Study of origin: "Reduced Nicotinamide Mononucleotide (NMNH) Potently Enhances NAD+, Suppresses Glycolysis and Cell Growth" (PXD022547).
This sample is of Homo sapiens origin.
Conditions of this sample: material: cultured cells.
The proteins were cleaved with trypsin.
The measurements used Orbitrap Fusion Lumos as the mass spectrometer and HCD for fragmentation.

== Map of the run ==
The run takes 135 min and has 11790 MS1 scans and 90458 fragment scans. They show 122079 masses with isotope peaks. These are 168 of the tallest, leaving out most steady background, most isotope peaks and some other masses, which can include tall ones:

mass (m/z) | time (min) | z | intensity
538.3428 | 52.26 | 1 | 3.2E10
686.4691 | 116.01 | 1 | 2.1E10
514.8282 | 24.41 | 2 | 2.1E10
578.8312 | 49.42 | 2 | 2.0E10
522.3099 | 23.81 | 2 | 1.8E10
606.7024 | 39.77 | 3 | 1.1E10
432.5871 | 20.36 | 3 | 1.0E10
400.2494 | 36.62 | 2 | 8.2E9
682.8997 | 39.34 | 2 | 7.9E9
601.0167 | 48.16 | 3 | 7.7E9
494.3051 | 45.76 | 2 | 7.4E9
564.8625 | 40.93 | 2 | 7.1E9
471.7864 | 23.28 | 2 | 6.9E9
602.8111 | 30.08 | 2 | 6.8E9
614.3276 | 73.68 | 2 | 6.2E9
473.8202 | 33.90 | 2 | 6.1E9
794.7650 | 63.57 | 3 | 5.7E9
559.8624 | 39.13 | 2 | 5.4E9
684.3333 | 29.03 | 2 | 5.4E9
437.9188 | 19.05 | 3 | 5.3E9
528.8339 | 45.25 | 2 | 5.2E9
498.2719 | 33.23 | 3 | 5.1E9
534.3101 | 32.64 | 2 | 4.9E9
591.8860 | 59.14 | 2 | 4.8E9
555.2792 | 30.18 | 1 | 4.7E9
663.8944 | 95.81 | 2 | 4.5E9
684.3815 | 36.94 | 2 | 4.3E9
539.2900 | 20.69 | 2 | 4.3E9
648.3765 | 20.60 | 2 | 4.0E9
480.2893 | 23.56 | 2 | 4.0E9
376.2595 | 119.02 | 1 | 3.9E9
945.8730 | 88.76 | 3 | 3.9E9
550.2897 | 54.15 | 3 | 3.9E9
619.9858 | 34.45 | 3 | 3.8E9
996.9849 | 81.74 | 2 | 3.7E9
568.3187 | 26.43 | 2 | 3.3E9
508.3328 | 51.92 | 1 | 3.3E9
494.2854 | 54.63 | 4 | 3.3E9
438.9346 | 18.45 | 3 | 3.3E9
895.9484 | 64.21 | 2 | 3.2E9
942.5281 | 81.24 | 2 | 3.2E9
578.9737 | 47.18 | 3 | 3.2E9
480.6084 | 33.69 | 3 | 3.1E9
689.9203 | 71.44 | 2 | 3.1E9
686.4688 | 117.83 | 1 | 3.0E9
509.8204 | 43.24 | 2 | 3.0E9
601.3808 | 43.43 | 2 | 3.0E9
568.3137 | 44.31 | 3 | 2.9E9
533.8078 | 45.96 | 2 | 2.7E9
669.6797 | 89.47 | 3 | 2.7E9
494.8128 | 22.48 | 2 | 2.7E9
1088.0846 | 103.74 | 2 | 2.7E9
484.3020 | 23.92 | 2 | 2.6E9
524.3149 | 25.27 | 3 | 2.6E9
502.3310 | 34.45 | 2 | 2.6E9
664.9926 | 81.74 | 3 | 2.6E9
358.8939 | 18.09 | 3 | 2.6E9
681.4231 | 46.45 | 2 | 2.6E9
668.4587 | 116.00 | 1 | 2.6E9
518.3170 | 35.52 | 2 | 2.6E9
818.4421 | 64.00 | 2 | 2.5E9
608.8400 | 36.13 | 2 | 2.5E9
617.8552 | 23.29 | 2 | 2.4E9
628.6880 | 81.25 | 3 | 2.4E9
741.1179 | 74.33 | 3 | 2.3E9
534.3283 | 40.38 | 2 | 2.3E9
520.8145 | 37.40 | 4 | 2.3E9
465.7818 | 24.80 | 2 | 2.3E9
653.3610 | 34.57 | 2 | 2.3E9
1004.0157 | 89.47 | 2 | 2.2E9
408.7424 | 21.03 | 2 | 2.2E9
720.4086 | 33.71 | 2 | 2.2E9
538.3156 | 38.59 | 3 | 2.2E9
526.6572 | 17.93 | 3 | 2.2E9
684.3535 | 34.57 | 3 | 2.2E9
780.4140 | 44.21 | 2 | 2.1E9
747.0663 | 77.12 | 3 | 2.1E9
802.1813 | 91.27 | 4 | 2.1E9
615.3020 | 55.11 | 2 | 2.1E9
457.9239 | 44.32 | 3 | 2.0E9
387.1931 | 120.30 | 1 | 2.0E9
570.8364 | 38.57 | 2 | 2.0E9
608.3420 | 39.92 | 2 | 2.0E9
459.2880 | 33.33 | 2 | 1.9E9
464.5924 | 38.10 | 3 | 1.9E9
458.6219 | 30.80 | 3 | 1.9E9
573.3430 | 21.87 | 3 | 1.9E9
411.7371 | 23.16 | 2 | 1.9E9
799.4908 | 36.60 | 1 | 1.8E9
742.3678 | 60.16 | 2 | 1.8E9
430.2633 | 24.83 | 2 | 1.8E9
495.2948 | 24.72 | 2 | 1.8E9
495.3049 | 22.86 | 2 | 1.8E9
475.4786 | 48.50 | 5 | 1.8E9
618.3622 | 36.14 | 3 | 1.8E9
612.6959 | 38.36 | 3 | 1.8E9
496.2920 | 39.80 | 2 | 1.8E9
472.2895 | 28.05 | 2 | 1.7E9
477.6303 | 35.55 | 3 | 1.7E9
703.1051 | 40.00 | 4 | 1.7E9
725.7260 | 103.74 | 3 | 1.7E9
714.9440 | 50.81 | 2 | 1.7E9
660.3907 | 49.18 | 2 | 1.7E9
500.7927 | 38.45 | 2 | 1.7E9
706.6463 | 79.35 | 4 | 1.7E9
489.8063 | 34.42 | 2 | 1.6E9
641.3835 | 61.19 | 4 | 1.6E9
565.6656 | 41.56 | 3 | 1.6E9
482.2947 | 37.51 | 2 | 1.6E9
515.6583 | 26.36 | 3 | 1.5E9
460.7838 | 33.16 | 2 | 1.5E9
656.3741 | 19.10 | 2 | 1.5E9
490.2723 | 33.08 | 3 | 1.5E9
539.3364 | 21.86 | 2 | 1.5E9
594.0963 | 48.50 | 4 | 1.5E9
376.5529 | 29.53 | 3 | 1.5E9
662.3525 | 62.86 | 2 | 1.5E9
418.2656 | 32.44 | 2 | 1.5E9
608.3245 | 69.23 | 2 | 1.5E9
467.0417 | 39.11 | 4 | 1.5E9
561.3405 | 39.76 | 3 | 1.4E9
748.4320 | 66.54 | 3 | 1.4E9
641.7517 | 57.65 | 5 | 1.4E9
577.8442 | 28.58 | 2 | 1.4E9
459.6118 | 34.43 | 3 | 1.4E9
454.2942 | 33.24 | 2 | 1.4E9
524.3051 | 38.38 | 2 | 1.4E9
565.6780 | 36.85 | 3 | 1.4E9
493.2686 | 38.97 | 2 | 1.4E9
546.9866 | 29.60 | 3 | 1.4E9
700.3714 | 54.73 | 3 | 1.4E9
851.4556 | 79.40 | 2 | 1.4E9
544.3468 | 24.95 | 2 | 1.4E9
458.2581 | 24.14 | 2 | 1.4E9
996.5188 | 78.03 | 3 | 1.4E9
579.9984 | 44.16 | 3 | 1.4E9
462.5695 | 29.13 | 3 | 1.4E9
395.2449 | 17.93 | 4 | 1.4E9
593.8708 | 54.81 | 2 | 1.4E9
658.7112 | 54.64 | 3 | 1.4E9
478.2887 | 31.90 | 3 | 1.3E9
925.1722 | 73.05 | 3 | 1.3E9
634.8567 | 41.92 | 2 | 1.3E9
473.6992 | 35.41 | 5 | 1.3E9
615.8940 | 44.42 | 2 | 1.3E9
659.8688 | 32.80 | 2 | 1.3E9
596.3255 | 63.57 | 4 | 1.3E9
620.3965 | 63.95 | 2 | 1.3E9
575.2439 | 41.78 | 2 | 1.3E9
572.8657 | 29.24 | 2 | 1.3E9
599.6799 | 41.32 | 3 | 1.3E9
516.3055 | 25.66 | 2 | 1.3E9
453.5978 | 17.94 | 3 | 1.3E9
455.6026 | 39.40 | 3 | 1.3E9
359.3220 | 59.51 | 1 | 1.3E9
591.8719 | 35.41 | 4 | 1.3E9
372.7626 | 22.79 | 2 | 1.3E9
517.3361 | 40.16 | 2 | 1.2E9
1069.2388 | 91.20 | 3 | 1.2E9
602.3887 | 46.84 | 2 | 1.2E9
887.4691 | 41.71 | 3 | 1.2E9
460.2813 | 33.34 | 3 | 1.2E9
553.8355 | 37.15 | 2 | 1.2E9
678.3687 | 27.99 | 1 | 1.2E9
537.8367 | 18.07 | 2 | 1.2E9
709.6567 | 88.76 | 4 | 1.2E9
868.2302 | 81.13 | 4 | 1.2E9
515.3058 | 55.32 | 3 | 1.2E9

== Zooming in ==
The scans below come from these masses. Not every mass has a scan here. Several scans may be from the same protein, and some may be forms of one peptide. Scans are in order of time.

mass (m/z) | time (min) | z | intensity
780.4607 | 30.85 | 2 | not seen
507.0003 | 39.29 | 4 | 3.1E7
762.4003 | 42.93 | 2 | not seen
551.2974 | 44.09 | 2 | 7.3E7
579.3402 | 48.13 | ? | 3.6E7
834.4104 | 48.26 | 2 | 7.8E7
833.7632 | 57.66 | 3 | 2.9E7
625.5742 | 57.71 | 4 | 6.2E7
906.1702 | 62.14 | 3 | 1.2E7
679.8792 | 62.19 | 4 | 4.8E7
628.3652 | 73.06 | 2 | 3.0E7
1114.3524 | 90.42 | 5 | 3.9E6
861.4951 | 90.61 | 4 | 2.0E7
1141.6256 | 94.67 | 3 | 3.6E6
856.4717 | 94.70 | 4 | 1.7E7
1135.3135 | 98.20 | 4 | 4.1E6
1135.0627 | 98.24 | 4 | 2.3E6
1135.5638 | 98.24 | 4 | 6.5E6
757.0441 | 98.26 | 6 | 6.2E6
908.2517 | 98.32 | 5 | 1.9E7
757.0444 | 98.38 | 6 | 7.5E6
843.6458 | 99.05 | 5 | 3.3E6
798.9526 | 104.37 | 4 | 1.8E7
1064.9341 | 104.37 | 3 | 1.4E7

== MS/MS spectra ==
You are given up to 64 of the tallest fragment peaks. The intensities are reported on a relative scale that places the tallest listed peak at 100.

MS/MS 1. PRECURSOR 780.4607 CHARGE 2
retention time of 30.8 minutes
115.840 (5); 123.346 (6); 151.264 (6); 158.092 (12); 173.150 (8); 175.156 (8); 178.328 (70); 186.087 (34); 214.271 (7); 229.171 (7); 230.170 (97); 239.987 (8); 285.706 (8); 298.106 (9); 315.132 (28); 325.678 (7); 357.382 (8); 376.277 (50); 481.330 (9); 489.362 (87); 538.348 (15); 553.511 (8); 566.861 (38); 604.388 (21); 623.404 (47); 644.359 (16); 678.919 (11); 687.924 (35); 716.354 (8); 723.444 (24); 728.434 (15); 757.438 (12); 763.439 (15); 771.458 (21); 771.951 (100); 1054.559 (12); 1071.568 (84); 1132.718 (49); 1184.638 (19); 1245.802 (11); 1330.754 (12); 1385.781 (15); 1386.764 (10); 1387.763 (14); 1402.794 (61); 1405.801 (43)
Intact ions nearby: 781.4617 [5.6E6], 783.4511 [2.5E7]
Assigned peaks: 376.277 y1 +K(+229.16), 489.362 y2 +I, 604.388 y3 +D, 538.348 y5++ +NK(+229.16), 1132.718 y6 +G, 566.861 y6++, 1245.802 y7 +I, 623.404 y7++, 687.924 y8++ +E, 723.444 y9++ +A, 186.087 b2 +NA, 315.132 b3 +E, 1071.568 b8, 1184.638 b9 +I, 678.919 y8-H2O++, 298.106 b3-NH3, 158.092 a2, 771.458 p-H2O++, 771.951 p-NH3++, 644.359 int. GNK(+229.16)D, 230.170 tag ion
Putative peptide: NAEIGNK(+229.16)DIK(+229.16)
Reliability: 0.99
From: Dolichyl-diphosphooligosaccharide--protein glycosyltransferase subunit STT3B (STT3B, Q8TCJ2)

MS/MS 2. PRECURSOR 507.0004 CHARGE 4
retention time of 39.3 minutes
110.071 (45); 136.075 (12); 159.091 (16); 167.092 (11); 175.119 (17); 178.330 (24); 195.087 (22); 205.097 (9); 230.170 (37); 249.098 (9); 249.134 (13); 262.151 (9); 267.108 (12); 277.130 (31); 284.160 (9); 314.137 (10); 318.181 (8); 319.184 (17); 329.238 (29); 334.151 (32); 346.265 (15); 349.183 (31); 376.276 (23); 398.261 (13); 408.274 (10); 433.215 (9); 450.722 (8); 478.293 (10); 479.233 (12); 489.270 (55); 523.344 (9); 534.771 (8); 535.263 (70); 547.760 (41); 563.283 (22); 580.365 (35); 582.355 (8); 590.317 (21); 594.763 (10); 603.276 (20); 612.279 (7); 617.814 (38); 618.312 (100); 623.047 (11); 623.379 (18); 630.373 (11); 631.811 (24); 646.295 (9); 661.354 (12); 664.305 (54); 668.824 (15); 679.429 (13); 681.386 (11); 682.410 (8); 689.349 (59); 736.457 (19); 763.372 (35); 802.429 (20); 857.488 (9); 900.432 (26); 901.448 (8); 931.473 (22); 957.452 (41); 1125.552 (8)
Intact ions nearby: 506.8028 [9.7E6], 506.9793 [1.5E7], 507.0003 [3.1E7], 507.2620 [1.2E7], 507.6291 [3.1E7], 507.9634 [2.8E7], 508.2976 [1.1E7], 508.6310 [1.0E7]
Assigned peaks: 175.119 y1 +R, 262.151 y2 +S, 349.183 y3 +S, 535.263 y4 +W, 664.305 y5 +E, 763.372 y6 +V, 900.432 y7 +H, 450.722 y7++, 957.452 y8 +G, 479.233 y8++, 547.760 y9++ +H, 612.279 y10++ +E, 668.824 y11++ +L, 329.238 b1 +(+229.16)-V, 489.270 b2 +C(+57.02), 618.312 b3 +E, 689.349 b4 +A, 802.429 b5 +L, 931.473 b6 +E, 534.771 b7++ +H, 1125.552 b8 +G, 563.283 b8++, 631.811 b9++ +H, 646.295 y5-H2O, 603.276 y10-H2O++, 590.317 a3, 661.354 a4, 167.092 int. HG-CO, 195.087 int. HG, 249.098 int. EH-H2O, 267.108 int. EH, 110.071 immonium H, 159.091 immonium W, 230.170 tag ion
Putative peptide: (+229.16)-VC(+57.02)EALEHGHVEWSSR
Reliability: 0.99
From: Prolyl 3-hydroxylase OGFOD1 (OGFOD1, Q8N543)

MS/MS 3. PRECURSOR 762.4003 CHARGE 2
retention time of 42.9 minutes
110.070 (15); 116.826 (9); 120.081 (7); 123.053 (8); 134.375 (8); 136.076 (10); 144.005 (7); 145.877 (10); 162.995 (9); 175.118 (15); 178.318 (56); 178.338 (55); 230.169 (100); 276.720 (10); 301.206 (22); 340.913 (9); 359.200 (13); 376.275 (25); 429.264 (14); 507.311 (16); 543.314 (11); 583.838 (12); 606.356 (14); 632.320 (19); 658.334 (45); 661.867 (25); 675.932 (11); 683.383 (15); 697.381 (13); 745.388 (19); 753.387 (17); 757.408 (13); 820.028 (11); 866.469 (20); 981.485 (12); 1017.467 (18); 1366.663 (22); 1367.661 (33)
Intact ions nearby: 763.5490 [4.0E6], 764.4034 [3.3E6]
Assigned peaks: 376.275 y1 +K(+229.16), 507.311 y2 +M, 866.469 y5 +VME, 981.485 y6 +D, 301.206 b1 +(+229.16)-A, 429.264 b2 +Q, 543.314 b3 +N, 658.334 b4 +D, 757.408 b5 +V, 1017.467 b7 +ME, 753.387 p-H2O++, 230.169 tag ion
Putative peptide: (+229.16)-AQNDVMEMK(+229.16)
Reliability: 0.99
From: B-cell receptor-associated protein 29 (BCAP29, Q9UHQ4)

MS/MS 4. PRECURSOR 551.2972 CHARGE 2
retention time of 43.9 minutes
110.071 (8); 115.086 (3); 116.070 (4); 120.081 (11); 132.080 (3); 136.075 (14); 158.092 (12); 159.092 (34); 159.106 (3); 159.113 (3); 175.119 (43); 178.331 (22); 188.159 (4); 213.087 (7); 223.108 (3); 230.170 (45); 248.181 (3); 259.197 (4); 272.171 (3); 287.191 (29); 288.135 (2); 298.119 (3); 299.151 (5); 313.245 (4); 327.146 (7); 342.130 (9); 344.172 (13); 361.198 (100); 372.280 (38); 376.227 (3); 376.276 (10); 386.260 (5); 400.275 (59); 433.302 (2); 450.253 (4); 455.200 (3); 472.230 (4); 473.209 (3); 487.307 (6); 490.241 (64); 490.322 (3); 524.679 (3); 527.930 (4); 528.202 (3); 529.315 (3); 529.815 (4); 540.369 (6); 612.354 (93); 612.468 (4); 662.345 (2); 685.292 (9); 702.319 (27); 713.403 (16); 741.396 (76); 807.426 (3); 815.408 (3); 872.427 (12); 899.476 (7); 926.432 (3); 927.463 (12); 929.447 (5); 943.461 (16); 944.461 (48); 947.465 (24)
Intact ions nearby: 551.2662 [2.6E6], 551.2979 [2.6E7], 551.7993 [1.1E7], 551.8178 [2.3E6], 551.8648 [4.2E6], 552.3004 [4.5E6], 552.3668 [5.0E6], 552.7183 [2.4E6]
Assigned peaks: 175.119 y1 +R, 361.198 y2 +W, 490.241 y3 +E, 702.319 y5 +PD, 815.408 y6 +I, 287.191 b1 +(+229.16)-G, 400.275 b2 +I, 612.354 b4 +PD, 741.396 b5 +E, 158.092 y1-NH3, 344.172 y2-NH3, 472.230 y3-H2O, 473.209 y3-NH3, 685.292 y5-NH3, 259.197 a1, 372.280 a2, 713.403 a5, 213.087 int. PD, 342.130 int. PDE, 159.092 immonium W, 230.170 tag ion
Putative peptide: (+229.16)-GIPDEWR
Reliability: 0.98
From: Zinc finger CCHC domain-containing protein 8 (ZCCHC8, Q6NZY4)

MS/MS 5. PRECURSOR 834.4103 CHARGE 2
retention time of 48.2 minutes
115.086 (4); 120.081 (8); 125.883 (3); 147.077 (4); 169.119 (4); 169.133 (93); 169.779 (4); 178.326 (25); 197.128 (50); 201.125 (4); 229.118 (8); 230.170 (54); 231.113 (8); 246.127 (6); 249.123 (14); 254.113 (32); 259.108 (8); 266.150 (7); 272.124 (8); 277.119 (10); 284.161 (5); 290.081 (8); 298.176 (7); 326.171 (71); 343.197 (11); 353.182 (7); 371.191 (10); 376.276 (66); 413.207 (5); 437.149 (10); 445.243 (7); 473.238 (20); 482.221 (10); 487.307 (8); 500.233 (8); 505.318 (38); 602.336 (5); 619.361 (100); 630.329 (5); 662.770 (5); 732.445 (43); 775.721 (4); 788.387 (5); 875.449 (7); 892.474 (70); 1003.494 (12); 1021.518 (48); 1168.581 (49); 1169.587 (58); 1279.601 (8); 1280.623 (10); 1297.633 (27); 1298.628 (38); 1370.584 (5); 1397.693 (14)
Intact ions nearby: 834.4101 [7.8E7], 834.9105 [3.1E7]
Assigned peaks: 376.276 y1 +K(+229.16), 505.318 y2 +E, 619.361 y3 +N, 732.445 y4 +I, 892.474 y5 +C(+57.02), 1021.518 y6 +E, 1168.581 y7 +F, 1297.633 y8 +E, 272.124 b3 +SSP, 371.191 b4 +V, 500.233 b5 +E, 487.307 y2-H2O, 602.336 y3-NH3, 875.449 y5-NH3, 254.113 b3-H2O, 353.182 b4-H2O, 482.221 b5-H2O, 147.077 a2, 343.197 a4, 169.133 int. PV-CO, 197.128 int. PV, 201.125 int. VE-CO, 229.118 int. VE, 249.123 int. EF-CO, 259.108 int. EF-H2O, 266.150 int. SPV-H2O, 277.119 int. EF, 284.161 int. SPV, 290.081 int. EC(+57.02), 326.171 int. PVE, 437.149 int. FEC(+57.02), 473.238 int. PVEF, 120.081 immonium F, 230.170 tag ion, 1169.587 y7 isotope, 1298.628 y8 isotope
Putative peptide: SSPVEFEC(+57.02)INEK(+229.16)
Reliability: 0.99
From: Copine-3 (CPNE3, O75131)

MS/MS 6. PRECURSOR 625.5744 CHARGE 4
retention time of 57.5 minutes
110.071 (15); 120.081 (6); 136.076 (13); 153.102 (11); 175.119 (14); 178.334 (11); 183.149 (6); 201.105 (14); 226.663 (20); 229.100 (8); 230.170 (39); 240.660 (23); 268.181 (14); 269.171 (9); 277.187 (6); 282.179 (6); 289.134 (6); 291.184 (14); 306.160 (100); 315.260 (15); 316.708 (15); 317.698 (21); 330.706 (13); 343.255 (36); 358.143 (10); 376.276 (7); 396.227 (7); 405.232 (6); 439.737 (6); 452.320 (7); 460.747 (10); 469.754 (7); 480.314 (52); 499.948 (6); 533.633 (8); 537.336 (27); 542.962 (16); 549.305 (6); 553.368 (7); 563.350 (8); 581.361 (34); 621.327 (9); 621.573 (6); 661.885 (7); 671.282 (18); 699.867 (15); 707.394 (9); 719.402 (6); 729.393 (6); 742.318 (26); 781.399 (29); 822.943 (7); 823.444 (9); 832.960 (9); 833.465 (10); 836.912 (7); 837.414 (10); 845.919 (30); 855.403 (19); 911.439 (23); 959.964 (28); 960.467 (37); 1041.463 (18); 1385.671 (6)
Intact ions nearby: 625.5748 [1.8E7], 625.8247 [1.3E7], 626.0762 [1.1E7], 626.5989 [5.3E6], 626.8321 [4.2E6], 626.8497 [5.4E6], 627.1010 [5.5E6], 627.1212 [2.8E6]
Assigned peaks: 175.119 y1 +R, 306.160 y2 +M, 671.282 y5 +SYD, 742.318 y6 +A, 855.403 y7 +L, 1041.463 y9 +GE, 699.867 y10++ +K(+229.16), 781.399 y11++ +Y, 845.919 y12++ +E, 911.439 y13++ +M, 959.964 y14++ +P, 343.255 b1 +(+229.16)-I, 480.314 b2 +H, 240.660 b2++, 581.361 b3 +T, 291.184 b3++, 405.232 b5++ +PM, 469.754 b6++ +E, 822.943 b10++, 289.134 y2-NH3, 836.912 y12-H2O++, 563.350 b3-H2O, 282.179 b3-H2O++, 330.706 b4-H2O++, 396.227 b5-H2O++, 460.747 b6-H2O++, 315.260 a1, 452.320 a2, 553.368 a3, 201.105 int. PM-CO, 229.100 int. PM, 358.143 int. PME, 707.394 int. EYK(+229.16)G, 110.071 immonium H, 136.076 immonium Y, 230.170 tag ion, 823.444 b10++ isotope, 837.414 y12-H2O++ isotope, 960.467 y14++ isotope
Putative peptide: (+229.16)-IHTPMEYK(+229.16)GELASYDMR
Reliability: 0.99
From: Isocitrate dehydrogenase [NAD] subunit beta, mitochondrial (IDH3B, O43837)

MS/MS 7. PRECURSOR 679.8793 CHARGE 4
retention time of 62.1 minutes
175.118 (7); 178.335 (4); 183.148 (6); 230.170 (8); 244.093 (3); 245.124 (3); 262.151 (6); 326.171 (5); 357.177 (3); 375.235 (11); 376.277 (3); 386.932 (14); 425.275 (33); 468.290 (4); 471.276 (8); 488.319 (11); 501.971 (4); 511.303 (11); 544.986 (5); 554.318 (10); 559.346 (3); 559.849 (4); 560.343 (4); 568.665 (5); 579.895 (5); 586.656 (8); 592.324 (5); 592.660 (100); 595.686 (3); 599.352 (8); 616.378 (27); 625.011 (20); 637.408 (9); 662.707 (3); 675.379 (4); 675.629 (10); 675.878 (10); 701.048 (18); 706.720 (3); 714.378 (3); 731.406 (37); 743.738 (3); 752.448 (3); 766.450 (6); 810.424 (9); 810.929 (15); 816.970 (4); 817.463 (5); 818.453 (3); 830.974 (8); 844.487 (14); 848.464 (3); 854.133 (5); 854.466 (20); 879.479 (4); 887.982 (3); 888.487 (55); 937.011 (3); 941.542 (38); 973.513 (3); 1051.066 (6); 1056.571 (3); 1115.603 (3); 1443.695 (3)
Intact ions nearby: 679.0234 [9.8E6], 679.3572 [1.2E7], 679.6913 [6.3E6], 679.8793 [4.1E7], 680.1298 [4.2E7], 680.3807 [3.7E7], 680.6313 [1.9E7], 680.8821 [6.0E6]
Assigned peaks: 175.118 y1 +R, 262.151 y2 +S, 375.235 y3 +I, 488.319 y4 +L, 616.378 y5 +Q, 731.406 y6 +D, 844.487 y7 +L, 941.542 y8 +P, 471.276 y8++, 1056.571 y9 +D, 1443.695 y12 +EEE, 579.895 b4++, 386.932 b4+++, 637.408 b5++ +D, 425.275 b5+++, 468.290 b6+++ +E, 766.450 b7++ +E, 511.303 b7+++, 830.974 b8++ +E, 554.318 b8+++, 888.487 b9++ +D, 592.660 b9+++, 937.011 b10++ +P, 625.011 b10+++, 662.707 b11+++ +L, 1051.066 b12++ +D, 701.048 b12+++, 743.738 b13+++ +Q, 245.124 y2-NH3, 599.352 y5-NH3, 714.378 y6-NH3, 879.479 b9-H2O++, 675.379 p-H2O++++, 675.629 p-NH3++++, 244.093 int. DQ, 326.171 int. DPL, 357.177 int. LDQ, 230.170 tag ion, 675.878 p-NH3++++ isotope
Putative peptide: (+229.16)-VK(+229.16)K(+229.16)DDEEEDPLDQLISR
Reliability: 0.99
From: Cytochrome c oxidase assembly factor 4 homolog, mitochondrial (COA4, Q9NYJ1)

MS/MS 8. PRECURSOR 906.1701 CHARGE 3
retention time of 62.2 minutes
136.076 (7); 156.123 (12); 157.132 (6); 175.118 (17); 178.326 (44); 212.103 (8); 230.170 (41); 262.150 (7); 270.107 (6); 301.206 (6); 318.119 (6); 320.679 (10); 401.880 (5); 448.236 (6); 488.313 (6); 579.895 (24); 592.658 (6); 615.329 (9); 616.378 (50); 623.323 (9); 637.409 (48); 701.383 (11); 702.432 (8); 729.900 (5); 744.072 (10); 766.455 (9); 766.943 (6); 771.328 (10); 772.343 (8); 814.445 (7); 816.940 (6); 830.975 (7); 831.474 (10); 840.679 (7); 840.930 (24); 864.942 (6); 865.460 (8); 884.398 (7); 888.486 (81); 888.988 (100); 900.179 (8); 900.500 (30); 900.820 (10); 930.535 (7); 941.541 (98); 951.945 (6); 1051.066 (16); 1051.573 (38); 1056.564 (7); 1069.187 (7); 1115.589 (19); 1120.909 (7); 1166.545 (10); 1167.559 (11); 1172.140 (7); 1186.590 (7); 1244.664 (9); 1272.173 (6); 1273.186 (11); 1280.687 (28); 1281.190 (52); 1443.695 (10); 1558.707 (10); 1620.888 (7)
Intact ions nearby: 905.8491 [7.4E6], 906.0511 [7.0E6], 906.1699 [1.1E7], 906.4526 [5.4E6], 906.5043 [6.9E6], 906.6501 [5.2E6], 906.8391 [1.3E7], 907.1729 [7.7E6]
Same neutral mass as scan 7, at another charge and at about the same time. The peaks in common include scan 7's b12++, y1, y2, y4, y5, y8, y9 and y12.
Assigned peaks: 175.118 y1 +R, 262.150 y2 +S, 488.313 y4 +LI, 616.378 y5 +Q, 941.541 y8 +PLD, 1056.564 y9 +D, 1443.695 y12 +EEE, 1558.707 y13 +D, 579.895 b4++, 637.409 b5++ +D, 766.455 b7++ +EE, 830.975 b8++ +E, 888.486 b9++ +D, 1051.066 b12++ +PLD, 900.179 p-H2O+++, 900.500 p-NH3+++, 230.170 tag ion, 831.474 b8++ isotope, 888.988 b9++ isotope, 1051.573 b12++ isotope
Putative peptide: (+229.16)-VK(+229.16)K(+229.16)DDEEEDPLDQLISR
Reliability: 0.99
From: Cytochrome c oxidase assembly factor 4 homolog, mitochondrial (COA4, Q9NYJ1)
Probable co-eluting peptide: (+229.16)-AAQDIK(+229.16)DEEPGDLGRPK(+229.16)PEC(+57.02)EGYDPNALYC(+57.02)IC(+57.02)R/5 at m/z 905.65, with 448.236 y3, 615.329 b4, 771.328 y5, 1166.545 y9

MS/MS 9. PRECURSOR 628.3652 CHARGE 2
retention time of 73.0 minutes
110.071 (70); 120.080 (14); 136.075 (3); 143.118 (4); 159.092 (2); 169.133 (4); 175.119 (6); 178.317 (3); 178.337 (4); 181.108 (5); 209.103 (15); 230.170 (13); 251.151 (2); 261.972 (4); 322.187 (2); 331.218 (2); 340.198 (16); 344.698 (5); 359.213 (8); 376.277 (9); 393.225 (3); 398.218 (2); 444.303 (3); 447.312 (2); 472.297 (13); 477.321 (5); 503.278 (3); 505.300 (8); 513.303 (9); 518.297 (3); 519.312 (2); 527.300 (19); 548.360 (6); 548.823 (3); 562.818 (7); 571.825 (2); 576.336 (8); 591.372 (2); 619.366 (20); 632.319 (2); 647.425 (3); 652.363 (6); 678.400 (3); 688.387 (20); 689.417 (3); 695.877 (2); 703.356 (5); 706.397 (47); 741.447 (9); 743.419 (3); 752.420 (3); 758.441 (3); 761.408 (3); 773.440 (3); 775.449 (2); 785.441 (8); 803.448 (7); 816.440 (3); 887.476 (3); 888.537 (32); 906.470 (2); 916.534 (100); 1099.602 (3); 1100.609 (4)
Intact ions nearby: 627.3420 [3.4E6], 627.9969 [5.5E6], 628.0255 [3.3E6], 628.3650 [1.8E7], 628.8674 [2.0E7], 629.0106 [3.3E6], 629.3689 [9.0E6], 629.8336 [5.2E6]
Assigned peaks: 340.198 y3 +HAL, 359.213 b1 +(+229.16)-E, 472.297 b2 +L, 619.366 b3 +F, 706.397 b4 +S, 803.448 b5 +P, 916.534 b6 +L, 527.300 b7++ +H, 562.818 b8++ +A, 322.187 y3-H2O, 688.387 b4-H2O, 785.441 b5-H2O, 518.297 b7-H2O++, 331.218 a1, 444.303 a2, 591.372 a3, 678.400 a4, 888.537 a6, 181.108 int. HA-CO, 209.103 int. HA, 251.151 int. LH, 110.071 immonium H, 120.080 immonium F, 230.170 tag ion
Putative peptide: (+229.16)-ELFSPLHAL
Reliability: 0.99
From: Platelet-activating factor acetylhydrolase IB subunit alpha2 (PAFAH1B2, P68402) (or a close relative)

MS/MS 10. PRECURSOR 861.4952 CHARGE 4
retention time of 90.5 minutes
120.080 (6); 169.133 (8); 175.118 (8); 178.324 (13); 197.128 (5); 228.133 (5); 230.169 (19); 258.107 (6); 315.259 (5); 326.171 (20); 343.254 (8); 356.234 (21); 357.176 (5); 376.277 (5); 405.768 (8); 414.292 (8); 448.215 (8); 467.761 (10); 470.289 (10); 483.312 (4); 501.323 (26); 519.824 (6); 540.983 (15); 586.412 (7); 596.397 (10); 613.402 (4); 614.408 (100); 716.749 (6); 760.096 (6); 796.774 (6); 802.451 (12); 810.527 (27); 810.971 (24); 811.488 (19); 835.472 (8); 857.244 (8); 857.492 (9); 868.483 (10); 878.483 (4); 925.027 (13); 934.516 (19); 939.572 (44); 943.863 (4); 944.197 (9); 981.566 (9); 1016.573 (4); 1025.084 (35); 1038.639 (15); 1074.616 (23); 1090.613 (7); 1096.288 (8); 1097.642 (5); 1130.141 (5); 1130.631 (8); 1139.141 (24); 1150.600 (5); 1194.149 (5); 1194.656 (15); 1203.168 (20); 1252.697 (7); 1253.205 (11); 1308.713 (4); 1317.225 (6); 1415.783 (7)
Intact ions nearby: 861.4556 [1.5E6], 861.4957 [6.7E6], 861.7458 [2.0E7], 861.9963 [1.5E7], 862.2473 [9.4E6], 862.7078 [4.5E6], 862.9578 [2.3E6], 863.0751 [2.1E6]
Assigned peaks: 175.118 y1 +R, 448.215 y4 +SGE, 934.516 y6 +K(+229.16)E, 467.761 y6++, 1150.600 y8 +TD, 810.971 y10++ +K(+229.16)I, 540.983 y10+++, 868.483 y11++ +D, 925.027 y12++ +L, 981.566 y13++ +L, 1025.084 y14++ +S, 1074.616 y15++ +V, 716.749 y15+++, 1139.141 y16++ +E, 1203.168 y17++ +Q, 802.451 y17+++, 1252.697 y18++ +V, 835.472 y18+++, 1317.225 y19++ +E, 878.483 y19+++, 943.863 y21+++ +PV, 343.254 b1 +(+229.16)-I, 414.292 b2 +A, 501.323 b3 +S, 614.408 b4 +L, 810.527 b6 +PV, 939.572 b7 +E, 1038.639 b8 +V, 1016.573 y14-NH3++, 1130.141 y16-H2O++, 1130.631 y16-NH3++, 1194.656 y17-NH3++, 1308.713 y19-NH3++, 483.312 b3-H2O, 596.397 b4-H2O, 315.259 a1, 586.412 a4, 857.244 p-NH3++++, 169.133 int. PV-CO, 197.128 int. PV, 228.133 int. VQ, 258.107 int. QE, 326.171 int. PVE, 357.176 int. EVQ, 230.169 tag ion, 857.492 p-NH3++++ isotope, 944.197 y21+++ isotope, 1253.205 y18++ isotope
Putative peptide: (+229.16)-IASLPVEVQEVSLLDK(+229.16)ITDK(+229.16)ESGER
Reliability: 0.99
From: Regulation of nuclear pre-mRNA domain-containing protein 1A (RPRD1A, Q96P16)

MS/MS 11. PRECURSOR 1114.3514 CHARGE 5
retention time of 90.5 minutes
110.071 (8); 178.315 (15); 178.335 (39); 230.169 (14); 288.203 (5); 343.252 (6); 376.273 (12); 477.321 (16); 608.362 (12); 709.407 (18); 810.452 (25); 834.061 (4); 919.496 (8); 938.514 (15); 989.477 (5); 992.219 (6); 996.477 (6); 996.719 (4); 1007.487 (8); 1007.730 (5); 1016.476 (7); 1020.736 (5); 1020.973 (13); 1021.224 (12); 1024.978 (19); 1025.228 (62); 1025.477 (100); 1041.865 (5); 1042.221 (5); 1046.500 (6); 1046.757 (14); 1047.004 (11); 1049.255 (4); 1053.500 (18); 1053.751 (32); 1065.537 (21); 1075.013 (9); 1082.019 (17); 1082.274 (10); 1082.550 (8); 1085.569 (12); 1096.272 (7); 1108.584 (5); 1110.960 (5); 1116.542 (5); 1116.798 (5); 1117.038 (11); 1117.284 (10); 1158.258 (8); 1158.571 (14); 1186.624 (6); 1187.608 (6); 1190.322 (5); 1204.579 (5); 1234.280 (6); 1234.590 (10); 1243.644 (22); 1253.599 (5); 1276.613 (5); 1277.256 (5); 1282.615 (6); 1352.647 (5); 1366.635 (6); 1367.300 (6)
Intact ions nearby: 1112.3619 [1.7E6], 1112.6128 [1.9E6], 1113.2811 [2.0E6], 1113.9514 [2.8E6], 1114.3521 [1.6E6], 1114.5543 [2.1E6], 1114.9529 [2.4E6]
Assigned peaks: 376.273 y1 +K(+229.16), 477.321 y2 +T, 608.362 y3 +M, 709.407 y4 +T, 810.452 y5 +T, 938.514 y6 +Q, 1085.569 y7 +F, 1186.624 y8 +T, 1243.644 y9 +G, 343.252 b1 +(+229.16)-I, 1352.647 b10, 110.071 immonium H, 230.169 tag ion
Putative peptide: (+229.16)-ISLNSLC(+57.02)YGDMDK(+229.16)TIK(+229.16)VEC(+57.02)YDYDNDGSHDLIGTFQTTMTK(+229.16) as its M+2 isotope
Reliability: 0.70
Runners-up: (+229.16)-ISLNSLC(+57.02)YGDMDK(+229.16)TIK(+229.16)VEC(+57.02)YDYDN(+0.98)DGSHDLIGTFQTTMTK(+229.16) as its M+1 isotope (0.15); (+229.16)-ISLN(+0.98)SLC(+57.02)YGDMDK(+229.16)TIK(+229.16)VEC(+57.02)YDYDNDGSHDLIGTFQTTMTK(+229.16) as its M+1 isotope (0.05)
The 1 Da shift has two readings: isotope or deamidation.
From: Copine-3 (CPNE3, O75131)

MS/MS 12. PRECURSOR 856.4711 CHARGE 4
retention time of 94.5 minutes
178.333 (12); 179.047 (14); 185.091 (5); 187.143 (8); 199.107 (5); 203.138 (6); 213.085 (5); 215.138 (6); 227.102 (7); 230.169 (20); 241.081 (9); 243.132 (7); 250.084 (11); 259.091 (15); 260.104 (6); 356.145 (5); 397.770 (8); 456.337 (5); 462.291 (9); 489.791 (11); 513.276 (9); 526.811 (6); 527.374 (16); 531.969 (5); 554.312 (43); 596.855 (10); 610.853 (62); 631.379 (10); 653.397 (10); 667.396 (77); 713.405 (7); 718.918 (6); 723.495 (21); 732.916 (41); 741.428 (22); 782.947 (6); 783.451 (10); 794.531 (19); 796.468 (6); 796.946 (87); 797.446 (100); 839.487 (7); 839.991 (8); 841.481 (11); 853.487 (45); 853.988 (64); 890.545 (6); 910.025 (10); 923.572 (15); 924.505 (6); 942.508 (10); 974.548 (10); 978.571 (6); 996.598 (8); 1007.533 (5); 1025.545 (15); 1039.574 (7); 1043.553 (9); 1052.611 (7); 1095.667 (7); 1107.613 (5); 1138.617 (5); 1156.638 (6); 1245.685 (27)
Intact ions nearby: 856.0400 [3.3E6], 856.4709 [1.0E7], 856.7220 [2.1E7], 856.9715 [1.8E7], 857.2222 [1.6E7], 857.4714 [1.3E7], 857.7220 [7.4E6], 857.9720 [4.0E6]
Assigned peaks: 203.138 y2 +IA, 890.545 y6, 1245.685 y9 +PEE, 631.379 b3 +IC(+57.02)K(+229.16), 978.571 b6 +PLH, 489.791 b6++, 1107.613 b7 +E, 554.312 b7++, 610.853 b8++ +L, 667.396 b9++ +I, 732.916 b10++ +M, 796.946 b11++ +Q, 853.487 b12++ +L, 910.025 b13++ +L, 974.548 b14++ +E, 187.143 int. TI-CO, 199.107 int. TP, 215.138 int. TI, 227.102 int. PE, 241.081 int. EE-H2O, 243.132 int. EL, 259.091 int. EE, 260.104 int. MQ, 356.145 int. PEE, 713.405 int. PEEK(+229.16), 942.508 int. PEEK(+229.16)QT, 230.169 tag ion, 797.446 b11++ isotope, 853.988 b12++ isotope
Putative peptide: IC(+57.02)K(+229.16)PLHELIMQLLEETPEEK(+229.16)QTTIA
Reliability: 0.99
From: Platelet-activating factor acetylhydrolase IB subunit alpha2 (PAFAH1B2, P68402)

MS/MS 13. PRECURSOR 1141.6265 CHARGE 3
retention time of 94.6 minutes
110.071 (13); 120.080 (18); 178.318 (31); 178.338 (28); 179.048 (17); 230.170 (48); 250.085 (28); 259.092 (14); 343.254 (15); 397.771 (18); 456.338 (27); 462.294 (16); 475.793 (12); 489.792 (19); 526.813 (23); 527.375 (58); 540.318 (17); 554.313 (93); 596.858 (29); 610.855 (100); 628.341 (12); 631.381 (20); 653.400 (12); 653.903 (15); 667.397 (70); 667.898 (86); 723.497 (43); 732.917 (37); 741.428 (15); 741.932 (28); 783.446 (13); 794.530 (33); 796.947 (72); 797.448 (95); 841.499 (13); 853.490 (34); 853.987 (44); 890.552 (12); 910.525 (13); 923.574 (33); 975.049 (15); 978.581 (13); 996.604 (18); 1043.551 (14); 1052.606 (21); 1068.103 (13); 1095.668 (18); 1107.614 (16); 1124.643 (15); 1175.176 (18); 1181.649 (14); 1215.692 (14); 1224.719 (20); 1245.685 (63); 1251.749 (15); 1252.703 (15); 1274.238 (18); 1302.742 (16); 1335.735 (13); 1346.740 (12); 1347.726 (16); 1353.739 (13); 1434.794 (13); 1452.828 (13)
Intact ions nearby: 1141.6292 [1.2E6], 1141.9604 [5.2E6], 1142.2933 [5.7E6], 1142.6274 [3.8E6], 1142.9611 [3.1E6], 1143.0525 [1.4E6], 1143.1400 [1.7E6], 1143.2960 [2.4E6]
Same neutral mass as scan 12, at another charge and at about the same time. Recurring here: that scan's b7++, b8++, b9++, b10++, b11++, b12++, y6 and y9.
Assigned peaks: 890.552 y6, 1245.685 y9 +PEE, 1346.740 y10 +T, 631.381 b3 +IC(+57.02)K(+229.16), 978.581 b6 +PLH, 489.792 b6++, 1107.614 b7 +E, 554.313 b7++, 610.855 b8++ +L, 667.397 b9++ +I, 732.917 b10++ +M, 796.947 b11++ +Q, 853.490 b12++ +L, 110.071 immonium H, 230.170 tag ion, 667.898 b9++ isotope, 797.448 b11++ isotope, 853.987 b12++ isotope
Putative peptide: IC(+57.02)K(+229.16)PLHELIMQLLEETPEEK(+229.16)QTTIA
Reliability: 0.90
From: Platelet-activating factor acetylhydrolase IB subunit alpha2 (PAFAH1B2, P68402)

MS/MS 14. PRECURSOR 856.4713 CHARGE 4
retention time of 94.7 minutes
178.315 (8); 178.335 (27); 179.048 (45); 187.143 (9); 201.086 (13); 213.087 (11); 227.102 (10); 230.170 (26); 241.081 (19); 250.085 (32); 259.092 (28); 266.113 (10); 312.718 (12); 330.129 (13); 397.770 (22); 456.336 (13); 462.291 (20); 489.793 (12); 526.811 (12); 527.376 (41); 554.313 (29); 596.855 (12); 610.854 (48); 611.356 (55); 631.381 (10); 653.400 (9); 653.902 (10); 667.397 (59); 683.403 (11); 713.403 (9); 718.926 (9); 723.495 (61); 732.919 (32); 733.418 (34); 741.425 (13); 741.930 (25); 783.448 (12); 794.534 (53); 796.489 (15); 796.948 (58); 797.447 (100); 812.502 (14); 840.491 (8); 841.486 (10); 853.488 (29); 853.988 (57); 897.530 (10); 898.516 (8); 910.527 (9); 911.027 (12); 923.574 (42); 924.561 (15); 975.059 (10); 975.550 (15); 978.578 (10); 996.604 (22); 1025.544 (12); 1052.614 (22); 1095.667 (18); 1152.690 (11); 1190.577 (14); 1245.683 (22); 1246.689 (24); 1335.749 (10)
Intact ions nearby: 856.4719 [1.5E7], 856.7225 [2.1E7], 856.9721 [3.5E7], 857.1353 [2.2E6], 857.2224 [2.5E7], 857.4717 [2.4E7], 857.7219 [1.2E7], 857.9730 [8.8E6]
Same precursor as scan 12 and at about the same time. Shared peaks include scan 12's b6++, b7++, b8++, b9++, b10++, b11++, b12++ and y9.
Assigned peaks: 1245.683 y9, 631.381 b3 +IC(+57.02)K(+229.16), 978.578 b6 +PLH, 489.793 b6++, 554.313 b7++ +E, 610.854 b8++ +L, 667.397 b9++ +I, 732.919 b10++ +M, 796.948 b11++ +Q, 853.488 b12++ +L, 713.403 int. PEEK(+229.16), 230.170 tag ion, 611.356 b8++ isotope, 733.418 b10++ isotope, 797.447 b11++ isotope, 853.988 b12++ isotope, 1246.689 y9 isotope
Putative peptide: IC(+57.02)K(+229.16)PLHELIMQLLEETPEEK(+229.16)QTTIA
Reliability: 0.90
From: Platelet-activating factor acetylhydrolase IB subunit alpha2 (PAFAH1B2, P68402)

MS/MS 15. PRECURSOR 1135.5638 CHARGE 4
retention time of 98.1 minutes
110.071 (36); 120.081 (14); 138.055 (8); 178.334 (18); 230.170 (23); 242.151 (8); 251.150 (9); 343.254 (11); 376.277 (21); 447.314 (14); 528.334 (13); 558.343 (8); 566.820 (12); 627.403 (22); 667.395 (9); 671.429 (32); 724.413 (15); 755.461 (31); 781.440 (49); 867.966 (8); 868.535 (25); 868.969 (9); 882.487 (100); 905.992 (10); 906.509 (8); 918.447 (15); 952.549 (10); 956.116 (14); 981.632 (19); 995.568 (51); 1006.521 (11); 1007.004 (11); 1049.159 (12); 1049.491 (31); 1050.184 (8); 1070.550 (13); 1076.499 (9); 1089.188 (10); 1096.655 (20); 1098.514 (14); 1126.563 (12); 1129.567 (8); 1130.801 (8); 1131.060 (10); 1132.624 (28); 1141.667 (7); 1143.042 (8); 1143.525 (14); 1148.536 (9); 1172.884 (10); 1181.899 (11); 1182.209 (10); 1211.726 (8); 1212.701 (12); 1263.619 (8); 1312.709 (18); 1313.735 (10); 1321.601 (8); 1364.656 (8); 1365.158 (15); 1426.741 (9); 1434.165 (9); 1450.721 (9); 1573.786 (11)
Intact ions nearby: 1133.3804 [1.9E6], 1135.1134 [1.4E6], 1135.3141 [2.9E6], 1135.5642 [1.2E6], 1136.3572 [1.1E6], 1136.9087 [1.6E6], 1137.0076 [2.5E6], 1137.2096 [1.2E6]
Assigned peaks: 376.277 y1 +K(+229.16), 447.314 y2 +A, 667.395 y4 +GY, 724.413 y5 +G, 781.440 y6 +G, 882.487 y7 +T, 995.568 y8 +L, 1132.624 y9 +H, 566.820 y9++, 1143.042 y18++, 1263.619 y21++ +GAI, 1364.656 y23++ +SD, 343.254 b1 +(+229.16)-L, 528.334 b3 +AN, 627.403 b4 +V, 755.461 b5 +Q, 868.535 b6 +L, 981.632 b7 +L, 1096.655 b8 +D, 1312.709 b10 +TD, 1006.521 b17++, 1070.550 b19++ +GA, 1049.159 b27+++, 1130.801 p-NH3++++, 242.151 int. QL, 251.150 int. LH, 110.071 immonium H, 120.081 immonium F, 230.170 tag ion, 1049.491 b27+++ isotope, 1131.060 p-NH3++++ isotope, 1365.158 y23++ isotope
Putative peptide: (+229.16)-LANVQLLDTDGGFVHSDGAISC(+57.02)HDMFDFLHLTGGGYAK(+229.16) as its M+2 isotope
Reliability: 0.99
From: Platelet-activating factor acetylhydrolase IB subunit alpha2 (PAFAH1B2, P68402)

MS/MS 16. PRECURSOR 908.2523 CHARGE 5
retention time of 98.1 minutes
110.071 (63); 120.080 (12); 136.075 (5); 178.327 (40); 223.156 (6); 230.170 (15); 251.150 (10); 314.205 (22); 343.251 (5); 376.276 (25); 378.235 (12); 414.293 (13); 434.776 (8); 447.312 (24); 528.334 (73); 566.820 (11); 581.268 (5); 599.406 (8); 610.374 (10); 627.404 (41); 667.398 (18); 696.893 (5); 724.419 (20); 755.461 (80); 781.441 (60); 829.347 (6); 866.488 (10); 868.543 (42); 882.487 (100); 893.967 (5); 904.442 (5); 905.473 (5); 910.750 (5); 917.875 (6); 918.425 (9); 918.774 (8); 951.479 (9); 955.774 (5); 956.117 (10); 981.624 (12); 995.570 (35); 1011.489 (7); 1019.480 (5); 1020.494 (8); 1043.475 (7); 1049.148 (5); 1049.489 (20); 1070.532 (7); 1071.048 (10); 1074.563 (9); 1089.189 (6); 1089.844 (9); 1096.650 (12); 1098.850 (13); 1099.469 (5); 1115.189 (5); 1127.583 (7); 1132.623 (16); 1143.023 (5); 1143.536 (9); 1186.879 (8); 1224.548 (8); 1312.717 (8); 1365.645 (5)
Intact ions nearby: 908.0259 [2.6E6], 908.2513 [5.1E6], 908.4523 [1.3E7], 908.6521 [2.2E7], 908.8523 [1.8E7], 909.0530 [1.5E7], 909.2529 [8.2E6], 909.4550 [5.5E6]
Assigned peaks: 376.276 y1 +K(+229.16), 447.312 y2 +A, 610.374 y3 +Y, 667.398 y4 +G, 724.419 y5 +G, 781.441 y6 +G, 882.487 y7 +T, 995.570 y8 +L, 1132.623 y9 +H, 566.820 y9++, 696.893 y11++ +FL, 1143.023 y18++, 955.774 y24+++, 343.251 b1 +(+229.16)-L, 414.293 b2 +A, 528.334 b3 +N, 627.404 b4 +V, 755.461 b5 +Q, 868.543 b6 +L, 981.624 b7 +L, 1096.650 b8 +D, 1312.717 b10 +TD, 905.473 b15++, 1070.532 b19++, 1049.148 b27+++, 599.406 a4, 223.156 int. LH-CO, 251.150 int. LH, 110.071 immonium H, 120.080 immonium F, 136.075 immonium Y, 230.170 tag ion, 956.117 y24+++ isotope
Putative peptide: (+229.16)-LANVQLLDTDGGFVHSDGAISC(+57.02)HDMFDFLHLTGGGYAK(+229.16)
Reliability: 0.99
From: Platelet-activating factor acetylhydrolase IB subunit alpha2 (PAFAH1B2, P68402)

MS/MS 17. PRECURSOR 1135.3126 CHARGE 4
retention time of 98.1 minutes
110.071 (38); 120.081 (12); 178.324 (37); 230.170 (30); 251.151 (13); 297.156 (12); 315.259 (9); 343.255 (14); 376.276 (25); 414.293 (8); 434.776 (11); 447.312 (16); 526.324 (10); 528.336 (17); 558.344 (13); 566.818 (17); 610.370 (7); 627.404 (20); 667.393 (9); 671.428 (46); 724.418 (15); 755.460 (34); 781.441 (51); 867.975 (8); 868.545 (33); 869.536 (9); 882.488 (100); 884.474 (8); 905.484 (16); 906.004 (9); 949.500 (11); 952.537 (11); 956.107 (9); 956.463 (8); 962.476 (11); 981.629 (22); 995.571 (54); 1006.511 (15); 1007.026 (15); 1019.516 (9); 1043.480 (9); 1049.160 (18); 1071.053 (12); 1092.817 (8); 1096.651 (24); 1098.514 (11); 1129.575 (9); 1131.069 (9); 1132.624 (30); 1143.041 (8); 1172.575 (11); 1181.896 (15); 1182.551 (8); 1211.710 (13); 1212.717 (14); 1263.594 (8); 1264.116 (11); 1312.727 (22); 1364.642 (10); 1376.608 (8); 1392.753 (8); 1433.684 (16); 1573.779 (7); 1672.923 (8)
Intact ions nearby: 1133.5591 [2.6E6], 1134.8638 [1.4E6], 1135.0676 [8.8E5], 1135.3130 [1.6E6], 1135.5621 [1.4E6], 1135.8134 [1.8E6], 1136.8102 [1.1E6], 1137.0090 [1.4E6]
Assigned peaks: 376.276 y1 +K(+229.16), 447.312 y2 +A, 610.370 y3 +Y, 667.393 y4 +G, 724.418 y5 +G, 781.441 y6 +G, 882.488 y7 +T, 995.571 y8 +L, 1132.624 y9 +H, 566.818 y9++, 1019.516 y16++, 1143.041 y18++ +SC(+57.02), 1263.594 y21++ +GAI, 1364.642 y23++ +SD, 343.255 b1 +(+229.16)-L, 414.293 b2 +A, 528.336 b3 +N, 627.404 b4 +V, 755.460 b5 +Q, 868.545 b6 +L, 981.629 b7 +L, 1096.651 b8 +D, 1312.727 b10 +TD, 1672.923 b14, 905.484 b15++ +H, 1006.511 b17++ +SD, 1049.160 b27+++, 884.474 y14-H2O++, 1433.684 b25-NH3++, 315.259 a1, 251.151 int. LH, 110.071 immonium H, 120.081 immonium F, 230.170 tag ion
Putative peptide: (+229.16)-LANVQLLDTDGGFVHSDGAISC(+57.02)HDMFDFLHLTGGGYAK(+229.16) as its M+1 isotope
Reliability: 0.99
From: Platelet-activating factor acetylhydrolase IB subunit alpha2 (PAFAH1B2, P68402)

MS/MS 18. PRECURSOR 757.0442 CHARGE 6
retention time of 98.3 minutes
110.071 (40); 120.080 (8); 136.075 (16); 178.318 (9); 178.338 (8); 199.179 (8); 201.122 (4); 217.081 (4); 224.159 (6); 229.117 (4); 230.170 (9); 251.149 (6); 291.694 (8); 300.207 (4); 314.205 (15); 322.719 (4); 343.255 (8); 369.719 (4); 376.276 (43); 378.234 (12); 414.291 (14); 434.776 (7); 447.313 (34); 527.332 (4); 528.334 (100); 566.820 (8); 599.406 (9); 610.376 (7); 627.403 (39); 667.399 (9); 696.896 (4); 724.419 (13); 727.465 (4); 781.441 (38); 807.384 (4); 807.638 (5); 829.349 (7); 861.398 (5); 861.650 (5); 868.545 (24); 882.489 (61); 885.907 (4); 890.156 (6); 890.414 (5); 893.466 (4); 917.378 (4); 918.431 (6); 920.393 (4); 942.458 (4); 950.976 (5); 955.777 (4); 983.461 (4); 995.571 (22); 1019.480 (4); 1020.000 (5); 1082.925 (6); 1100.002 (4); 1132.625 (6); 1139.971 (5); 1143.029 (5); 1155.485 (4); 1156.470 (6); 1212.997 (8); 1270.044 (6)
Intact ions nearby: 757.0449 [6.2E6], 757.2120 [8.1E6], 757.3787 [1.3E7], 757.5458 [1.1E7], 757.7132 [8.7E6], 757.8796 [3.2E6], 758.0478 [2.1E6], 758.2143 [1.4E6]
Same neutral mass as scan 16, in a different charge state and at about the same time. Shared peaks include scan 16's y6, y7, y8, y9, y9++, y11++, y18++ and y24+++.
Assigned peaks: 376.276 y1 +K(+229.16), 447.313 y2 +A, 224.159 y2++, 610.376 y3 +Y, 667.399 y4 +G, 724.419 y5 +G, 781.441 y6 +G, 882.489 y7 +T, 995.571 y8 +L, 1132.625 y9 +H, 566.820 y9++, 696.896 y11++ +FL, 893.466 y14++ +MFD, 950.976 y15++ +D, 1143.029 y18++ +SC(+57.02)H, 955.777 y24+++, 343.255 b1 +(+229.16)-L, 414.291 b2 +A, 528.334 b3 +N, 627.403 b4 +V, 868.545 b6 +QL, 942.458 y15-NH3++, 599.406 a4, 201.122 int. IS, 217.081 int. DT, 229.117 int. LD, 251.149 int. LH, 110.071 immonium H, 120.080 immonium F, 136.075 immonium Y, 230.170 tag ion
Putative peptide: (+229.16)-LANVQLLDTDGGFVHSDGAISC(+57.02)HDMFDFLHLTGGGYAK(+229.16)
Reliability: 0.99
From: Platelet-activating factor acetylhydrolase IB subunit alpha2 (PAFAH1B2, P68402)

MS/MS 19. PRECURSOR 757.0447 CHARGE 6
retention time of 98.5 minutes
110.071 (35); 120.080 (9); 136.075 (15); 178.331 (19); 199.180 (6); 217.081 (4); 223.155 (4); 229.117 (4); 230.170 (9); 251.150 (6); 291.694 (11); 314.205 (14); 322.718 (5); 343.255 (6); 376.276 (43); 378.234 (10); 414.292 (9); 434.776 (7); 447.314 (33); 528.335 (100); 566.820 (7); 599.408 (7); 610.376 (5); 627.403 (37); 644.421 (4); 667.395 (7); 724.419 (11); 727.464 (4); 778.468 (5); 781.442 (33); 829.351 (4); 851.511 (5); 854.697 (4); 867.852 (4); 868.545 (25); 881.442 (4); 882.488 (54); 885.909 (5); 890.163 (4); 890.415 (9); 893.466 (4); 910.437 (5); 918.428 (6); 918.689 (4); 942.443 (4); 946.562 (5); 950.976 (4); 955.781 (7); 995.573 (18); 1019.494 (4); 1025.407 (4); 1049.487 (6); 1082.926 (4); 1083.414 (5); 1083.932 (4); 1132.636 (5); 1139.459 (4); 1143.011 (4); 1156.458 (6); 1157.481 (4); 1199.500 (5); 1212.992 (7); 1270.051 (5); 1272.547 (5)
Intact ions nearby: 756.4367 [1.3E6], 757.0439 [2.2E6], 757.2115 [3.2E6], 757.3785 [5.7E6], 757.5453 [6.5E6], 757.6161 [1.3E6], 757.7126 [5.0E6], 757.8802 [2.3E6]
The same neutral mass as scan 16, in a different charge state and at about the same time. Shared peaks include scan 16's y4, y5, y6, y7, y8, y9, y9++ and y24+++.
Assigned peaks: 376.276 y1 +K(+229.16), 447.314 y2 +A, 610.376 y3 +Y, 667.395 y4 +G, 724.419 y5 +G, 781.442 y6 +G, 882.488 y7 +T, 995.573 y8 +L, 1132.636 y9 +H, 566.820 y9++, 893.466 y14++, 950.976 y15++ +D, 955.781 y24+++, 343.255 b1 +(+229.16)-L, 414.292 b2 +A, 528.335 b3 +N, 627.403 b4 +V, 868.545 b6 +QL, 599.408 a4, 217.081 int. DT, 223.155 int. LH-CO, 229.117 int. LD, 251.150 int. LH, 110.071 immonium H, 120.080 immonium F, 136.075 immonium Y, 230.170 tag ion
Putative peptide: (+229.16)-LANVQLLDTDGGFVHSDGAISC(+57.02)HDMFDFLHLTGGGYAK(+229.16)
Reliability: 0.90
From: Platelet-activating factor acetylhydrolase IB subunit alpha2 (PAFAH1B2, P68402)

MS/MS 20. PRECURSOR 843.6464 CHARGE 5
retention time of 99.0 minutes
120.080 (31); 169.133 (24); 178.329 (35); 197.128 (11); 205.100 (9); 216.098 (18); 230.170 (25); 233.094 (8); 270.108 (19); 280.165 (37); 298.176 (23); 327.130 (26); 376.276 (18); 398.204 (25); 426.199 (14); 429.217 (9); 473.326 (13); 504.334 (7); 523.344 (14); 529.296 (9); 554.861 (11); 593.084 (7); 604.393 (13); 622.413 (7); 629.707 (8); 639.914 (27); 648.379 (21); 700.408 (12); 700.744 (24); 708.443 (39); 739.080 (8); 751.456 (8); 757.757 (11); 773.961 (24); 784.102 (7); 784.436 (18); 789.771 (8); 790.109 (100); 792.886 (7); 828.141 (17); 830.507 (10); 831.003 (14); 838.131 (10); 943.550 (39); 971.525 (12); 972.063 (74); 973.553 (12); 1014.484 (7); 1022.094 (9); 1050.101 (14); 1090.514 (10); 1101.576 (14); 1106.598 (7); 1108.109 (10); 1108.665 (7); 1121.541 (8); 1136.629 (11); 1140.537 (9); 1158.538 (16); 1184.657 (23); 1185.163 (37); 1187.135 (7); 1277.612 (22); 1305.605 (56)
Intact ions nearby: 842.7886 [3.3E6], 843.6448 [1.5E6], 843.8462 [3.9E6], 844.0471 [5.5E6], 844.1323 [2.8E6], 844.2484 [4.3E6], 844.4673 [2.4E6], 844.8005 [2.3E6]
Assigned peaks: 376.276 y1 +K(+229.16), 523.344 y2 +F, 622.413 y3 +V, 751.456 y4 +E, 554.861 y5++ +K(+229.16), 604.393 y6++ +V, 639.914 y7++ +A, 708.443 y8++ +H, 773.961 y9++ +M, 830.507 y10++ +L, 943.550 y12++ +PE, 972.063 y13++ +G, 648.379 y13+++, 1050.101 y15++ +GV, 700.408 y15+++, 757.757 y17+++ +GD, 1184.657 y18++ +P, 790.109 y18+++, 216.098 b2 +SQ, 1014.484 b9, 1158.538 b11 +GS, 1305.605 b12 +F, 270.108 b3-NH3, 1140.537 b11-H2O, 792.886 b15-H2O++, 1277.612 a12, 169.133 int. PV-CO, 197.128 int. PV, 205.100 int. TM-CO, 233.094 int. TM, 280.165 int. PVT-H2O, 298.176 int. PVT, 327.130 int. PGDG, 426.199 int. PGDGV, 429.217 int. PVTM, 120.080 immonium F, 230.170 tag ion, 700.744 y15+++ isotope, 831.003 y10++ isotope, 1185.163 y18++ isotope
Putative peptide: SQAEDVRVEGSFPVTMLPGDGVGPELMHAVK(+229.16)EVFK(+229.16)
Reliability: 0.99
From: Isocitrate dehydrogenase [NAD] subunit beta, mitochondrial (IDH3B, O43837)

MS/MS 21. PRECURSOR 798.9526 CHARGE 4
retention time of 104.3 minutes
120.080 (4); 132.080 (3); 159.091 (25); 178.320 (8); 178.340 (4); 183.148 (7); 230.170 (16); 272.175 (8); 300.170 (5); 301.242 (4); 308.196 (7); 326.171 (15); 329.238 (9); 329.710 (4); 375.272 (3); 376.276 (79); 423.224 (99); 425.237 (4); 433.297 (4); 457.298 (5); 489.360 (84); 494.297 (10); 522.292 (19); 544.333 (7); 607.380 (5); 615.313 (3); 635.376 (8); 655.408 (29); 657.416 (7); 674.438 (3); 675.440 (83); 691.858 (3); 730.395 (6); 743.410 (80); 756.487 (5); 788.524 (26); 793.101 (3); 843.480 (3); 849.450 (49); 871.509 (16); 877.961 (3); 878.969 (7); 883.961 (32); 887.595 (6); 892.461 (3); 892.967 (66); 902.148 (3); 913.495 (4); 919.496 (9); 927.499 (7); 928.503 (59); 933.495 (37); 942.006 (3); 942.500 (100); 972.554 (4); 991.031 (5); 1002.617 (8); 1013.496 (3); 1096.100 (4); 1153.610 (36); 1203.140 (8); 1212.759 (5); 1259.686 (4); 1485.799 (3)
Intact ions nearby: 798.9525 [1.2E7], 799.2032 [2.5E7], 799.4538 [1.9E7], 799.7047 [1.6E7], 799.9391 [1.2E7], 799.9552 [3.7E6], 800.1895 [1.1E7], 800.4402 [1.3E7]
Assigned peaks: 376.276 y1 +K(+229.16), 489.360 y2 +I, 675.440 y3 +W, 788.524 y4 +L, 887.595 y5 +V, 1002.617 y6 +D, 1212.759 y8 +PI, 655.408 y9++ +P, 329.238 b1 +(+229.16)-V, 457.298 b2 +Q, 544.333 b3 +S, 657.416 b4 +L, 756.487 b5 +V, 871.509 b6 +D, 972.554 b7 +T, 1485.799 b11, 743.410 b11++, 849.450 b13++ +PD, 892.967 b14++ +S, 942.500 b15++ +V, 991.031 b16++ +P, 1096.100 b18++ +PI, 1153.610 b19++ +D, 1203.140 b20++ +V, 1259.686 b21++ +L, 329.710 y3-NH3++, 883.961 b14-H2O++, 933.495 b15-H2O++, 301.242 a1, 272.175 int. LW-CO, 300.170 int. LW, 308.196 int. PPI, 326.171 int. PID, 423.224 int. PPID, 425.237 int. PIDV, 522.292 int. PPIDV, 635.376 int. PPIDVL, 159.091 immonium W, 230.170 tag ion
Putative peptide: (+229.16)-VQSLVDTIREDPDSVPPIDVLWIK(+229.16)
Reliability: 0.99
From: Sulfiredoxin-1 (SRXN1, Q9BYN0)

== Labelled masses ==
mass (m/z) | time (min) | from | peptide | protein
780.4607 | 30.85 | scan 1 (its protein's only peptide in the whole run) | NAEIGNK(+229.16)DIK(+229.16) | STT3B (rests on one peptide)
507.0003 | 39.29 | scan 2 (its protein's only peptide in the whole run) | (+229.16)-VC(+57.02)EALEHGHVEWSSR | OGFOD1 (rests on one peptide)
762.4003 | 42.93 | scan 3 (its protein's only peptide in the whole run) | (+229.16)-AQNDVMEMK(+229.16) | BCAP29 (rests on one peptide)
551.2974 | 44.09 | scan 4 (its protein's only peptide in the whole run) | (+229.16)-GIPDEWR | ZCCHC8 (rests on one peptide)
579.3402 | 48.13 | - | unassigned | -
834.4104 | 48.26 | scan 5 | SSPVEFEC(+57.02)INEK(+229.16) | CPNE3
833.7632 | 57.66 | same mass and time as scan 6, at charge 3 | (+229.16)-IHTPMEYK(+229.16)GELASYDMR | IDH3B
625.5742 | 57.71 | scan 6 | (+229.16)-IHTPMEYK(+229.16)GELASYDMR | IDH3B
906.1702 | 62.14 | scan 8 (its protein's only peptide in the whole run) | (+229.16)-VK(+229.16)K(+229.16)DDEEEDPLDQLISR | COA4 (rests on one peptide)
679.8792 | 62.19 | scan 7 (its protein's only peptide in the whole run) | (+229.16)-VK(+229.16)K(+229.16)DDEEEDPLDQLISR | COA4 (rests on one peptide)
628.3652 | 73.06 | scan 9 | (+229.16)-ELFSPLHAL | PAFAH1B2 (or a close relative)
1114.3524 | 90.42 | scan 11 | (+229.16)-ISLNSLC(+57.02)YGDMDK(+229.16)TIK(+229.16)VEC(+57.02)YDYDNDGSHDLIGTFQTTMTK(+229.16) as its M+2 isotope (uncertain) | CPNE3
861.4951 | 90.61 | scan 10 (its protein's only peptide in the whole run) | (+229.16)-IASLPVEVQEVSLLDK(+229.16)ITDK(+229.16)ESGER | RPRD1A (rests on one peptide)
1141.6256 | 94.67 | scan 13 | IC(+57.02)K(+229.16)PLHELIMQLLEETPEEK(+229.16)QTTIA | PAFAH1B2
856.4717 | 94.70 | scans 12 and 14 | IC(+57.02)K(+229.16)PLHELIMQLLEETPEEK(+229.16)QTTIA | PAFAH1B2
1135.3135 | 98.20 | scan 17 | (+229.16)-LANVQLLDTDGGFVHSDGAISC(+57.02)HDMFDFLHLTGGGYAK(+229.16) as its M+1 isotope | PAFAH1B2
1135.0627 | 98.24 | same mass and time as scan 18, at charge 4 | (+229.16)-LANVQLLDTDGGFVHSDGAISC(+57.02)HDMFDFLHLTGGGYAK(+229.16) | PAFAH1B2
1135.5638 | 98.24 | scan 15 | (+229.16)-LANVQLLDTDGGFVHSDGAISC(+57.02)HDMFDFLHLTGGGYAK(+229.16) as its M+2 isotope | PAFAH1B2
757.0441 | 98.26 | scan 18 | (+229.16)-LANVQLLDTDGGFVHSDGAISC(+57.02)HDMFDFLHLTGGGYAK(+229.16) | PAFAH1B2
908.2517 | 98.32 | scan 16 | (+229.16)-LANVQLLDTDGGFVHSDGAISC(+57.02)HDMFDFLHLTGGGYAK(+229.16) | PAFAH1B2
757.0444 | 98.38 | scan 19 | (+229.16)-LANVQLLDTDGGFVHSDGAISC(+57.02)HDMFDFLHLTGGGYAK(+229.16) | PAFAH1B2
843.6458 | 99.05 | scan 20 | SQAEDVRVEGSFPVTMLPGDGVGPELMHAVK(+229.16)EVFK(+229.16) | IDH3B
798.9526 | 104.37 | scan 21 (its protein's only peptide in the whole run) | (+229.16)-VQSLVDTIREDPDSVPPIDVLWIK(+229.16) | SRXN1 (rests on one peptide)
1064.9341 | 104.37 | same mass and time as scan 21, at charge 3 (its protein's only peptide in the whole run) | (+229.16)-VQSLVDTIREDPDSVPPIDVLWIK(+229.16) | SRXN1 (rests on one peptide)

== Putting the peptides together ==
- Scans 5 and 11: 2 peptides of Copine-3 (CPNE3, O75131). These scans cover residues 196-235 and 242-253 of its 537 residues.
- Scans 6 and 20: 2 peptides of Isocitrate dehydrogenase [NAD] subunit beta, mitochondrial (IDH3B, O43837). These scans cover residues 38-72 and 115-131 of its 385 residues.
- Scans 9, 12, 13, 14, 15, 16, 17, 18 and 19: 3 peptides of Platelet-activating factor acetylhydrolase IB subunit alpha2 (PAFAH1B2, P68402). These scans cover residues 61-69 and 167-229 of its 229 residues. 1 of the peptides could also come from a close relative.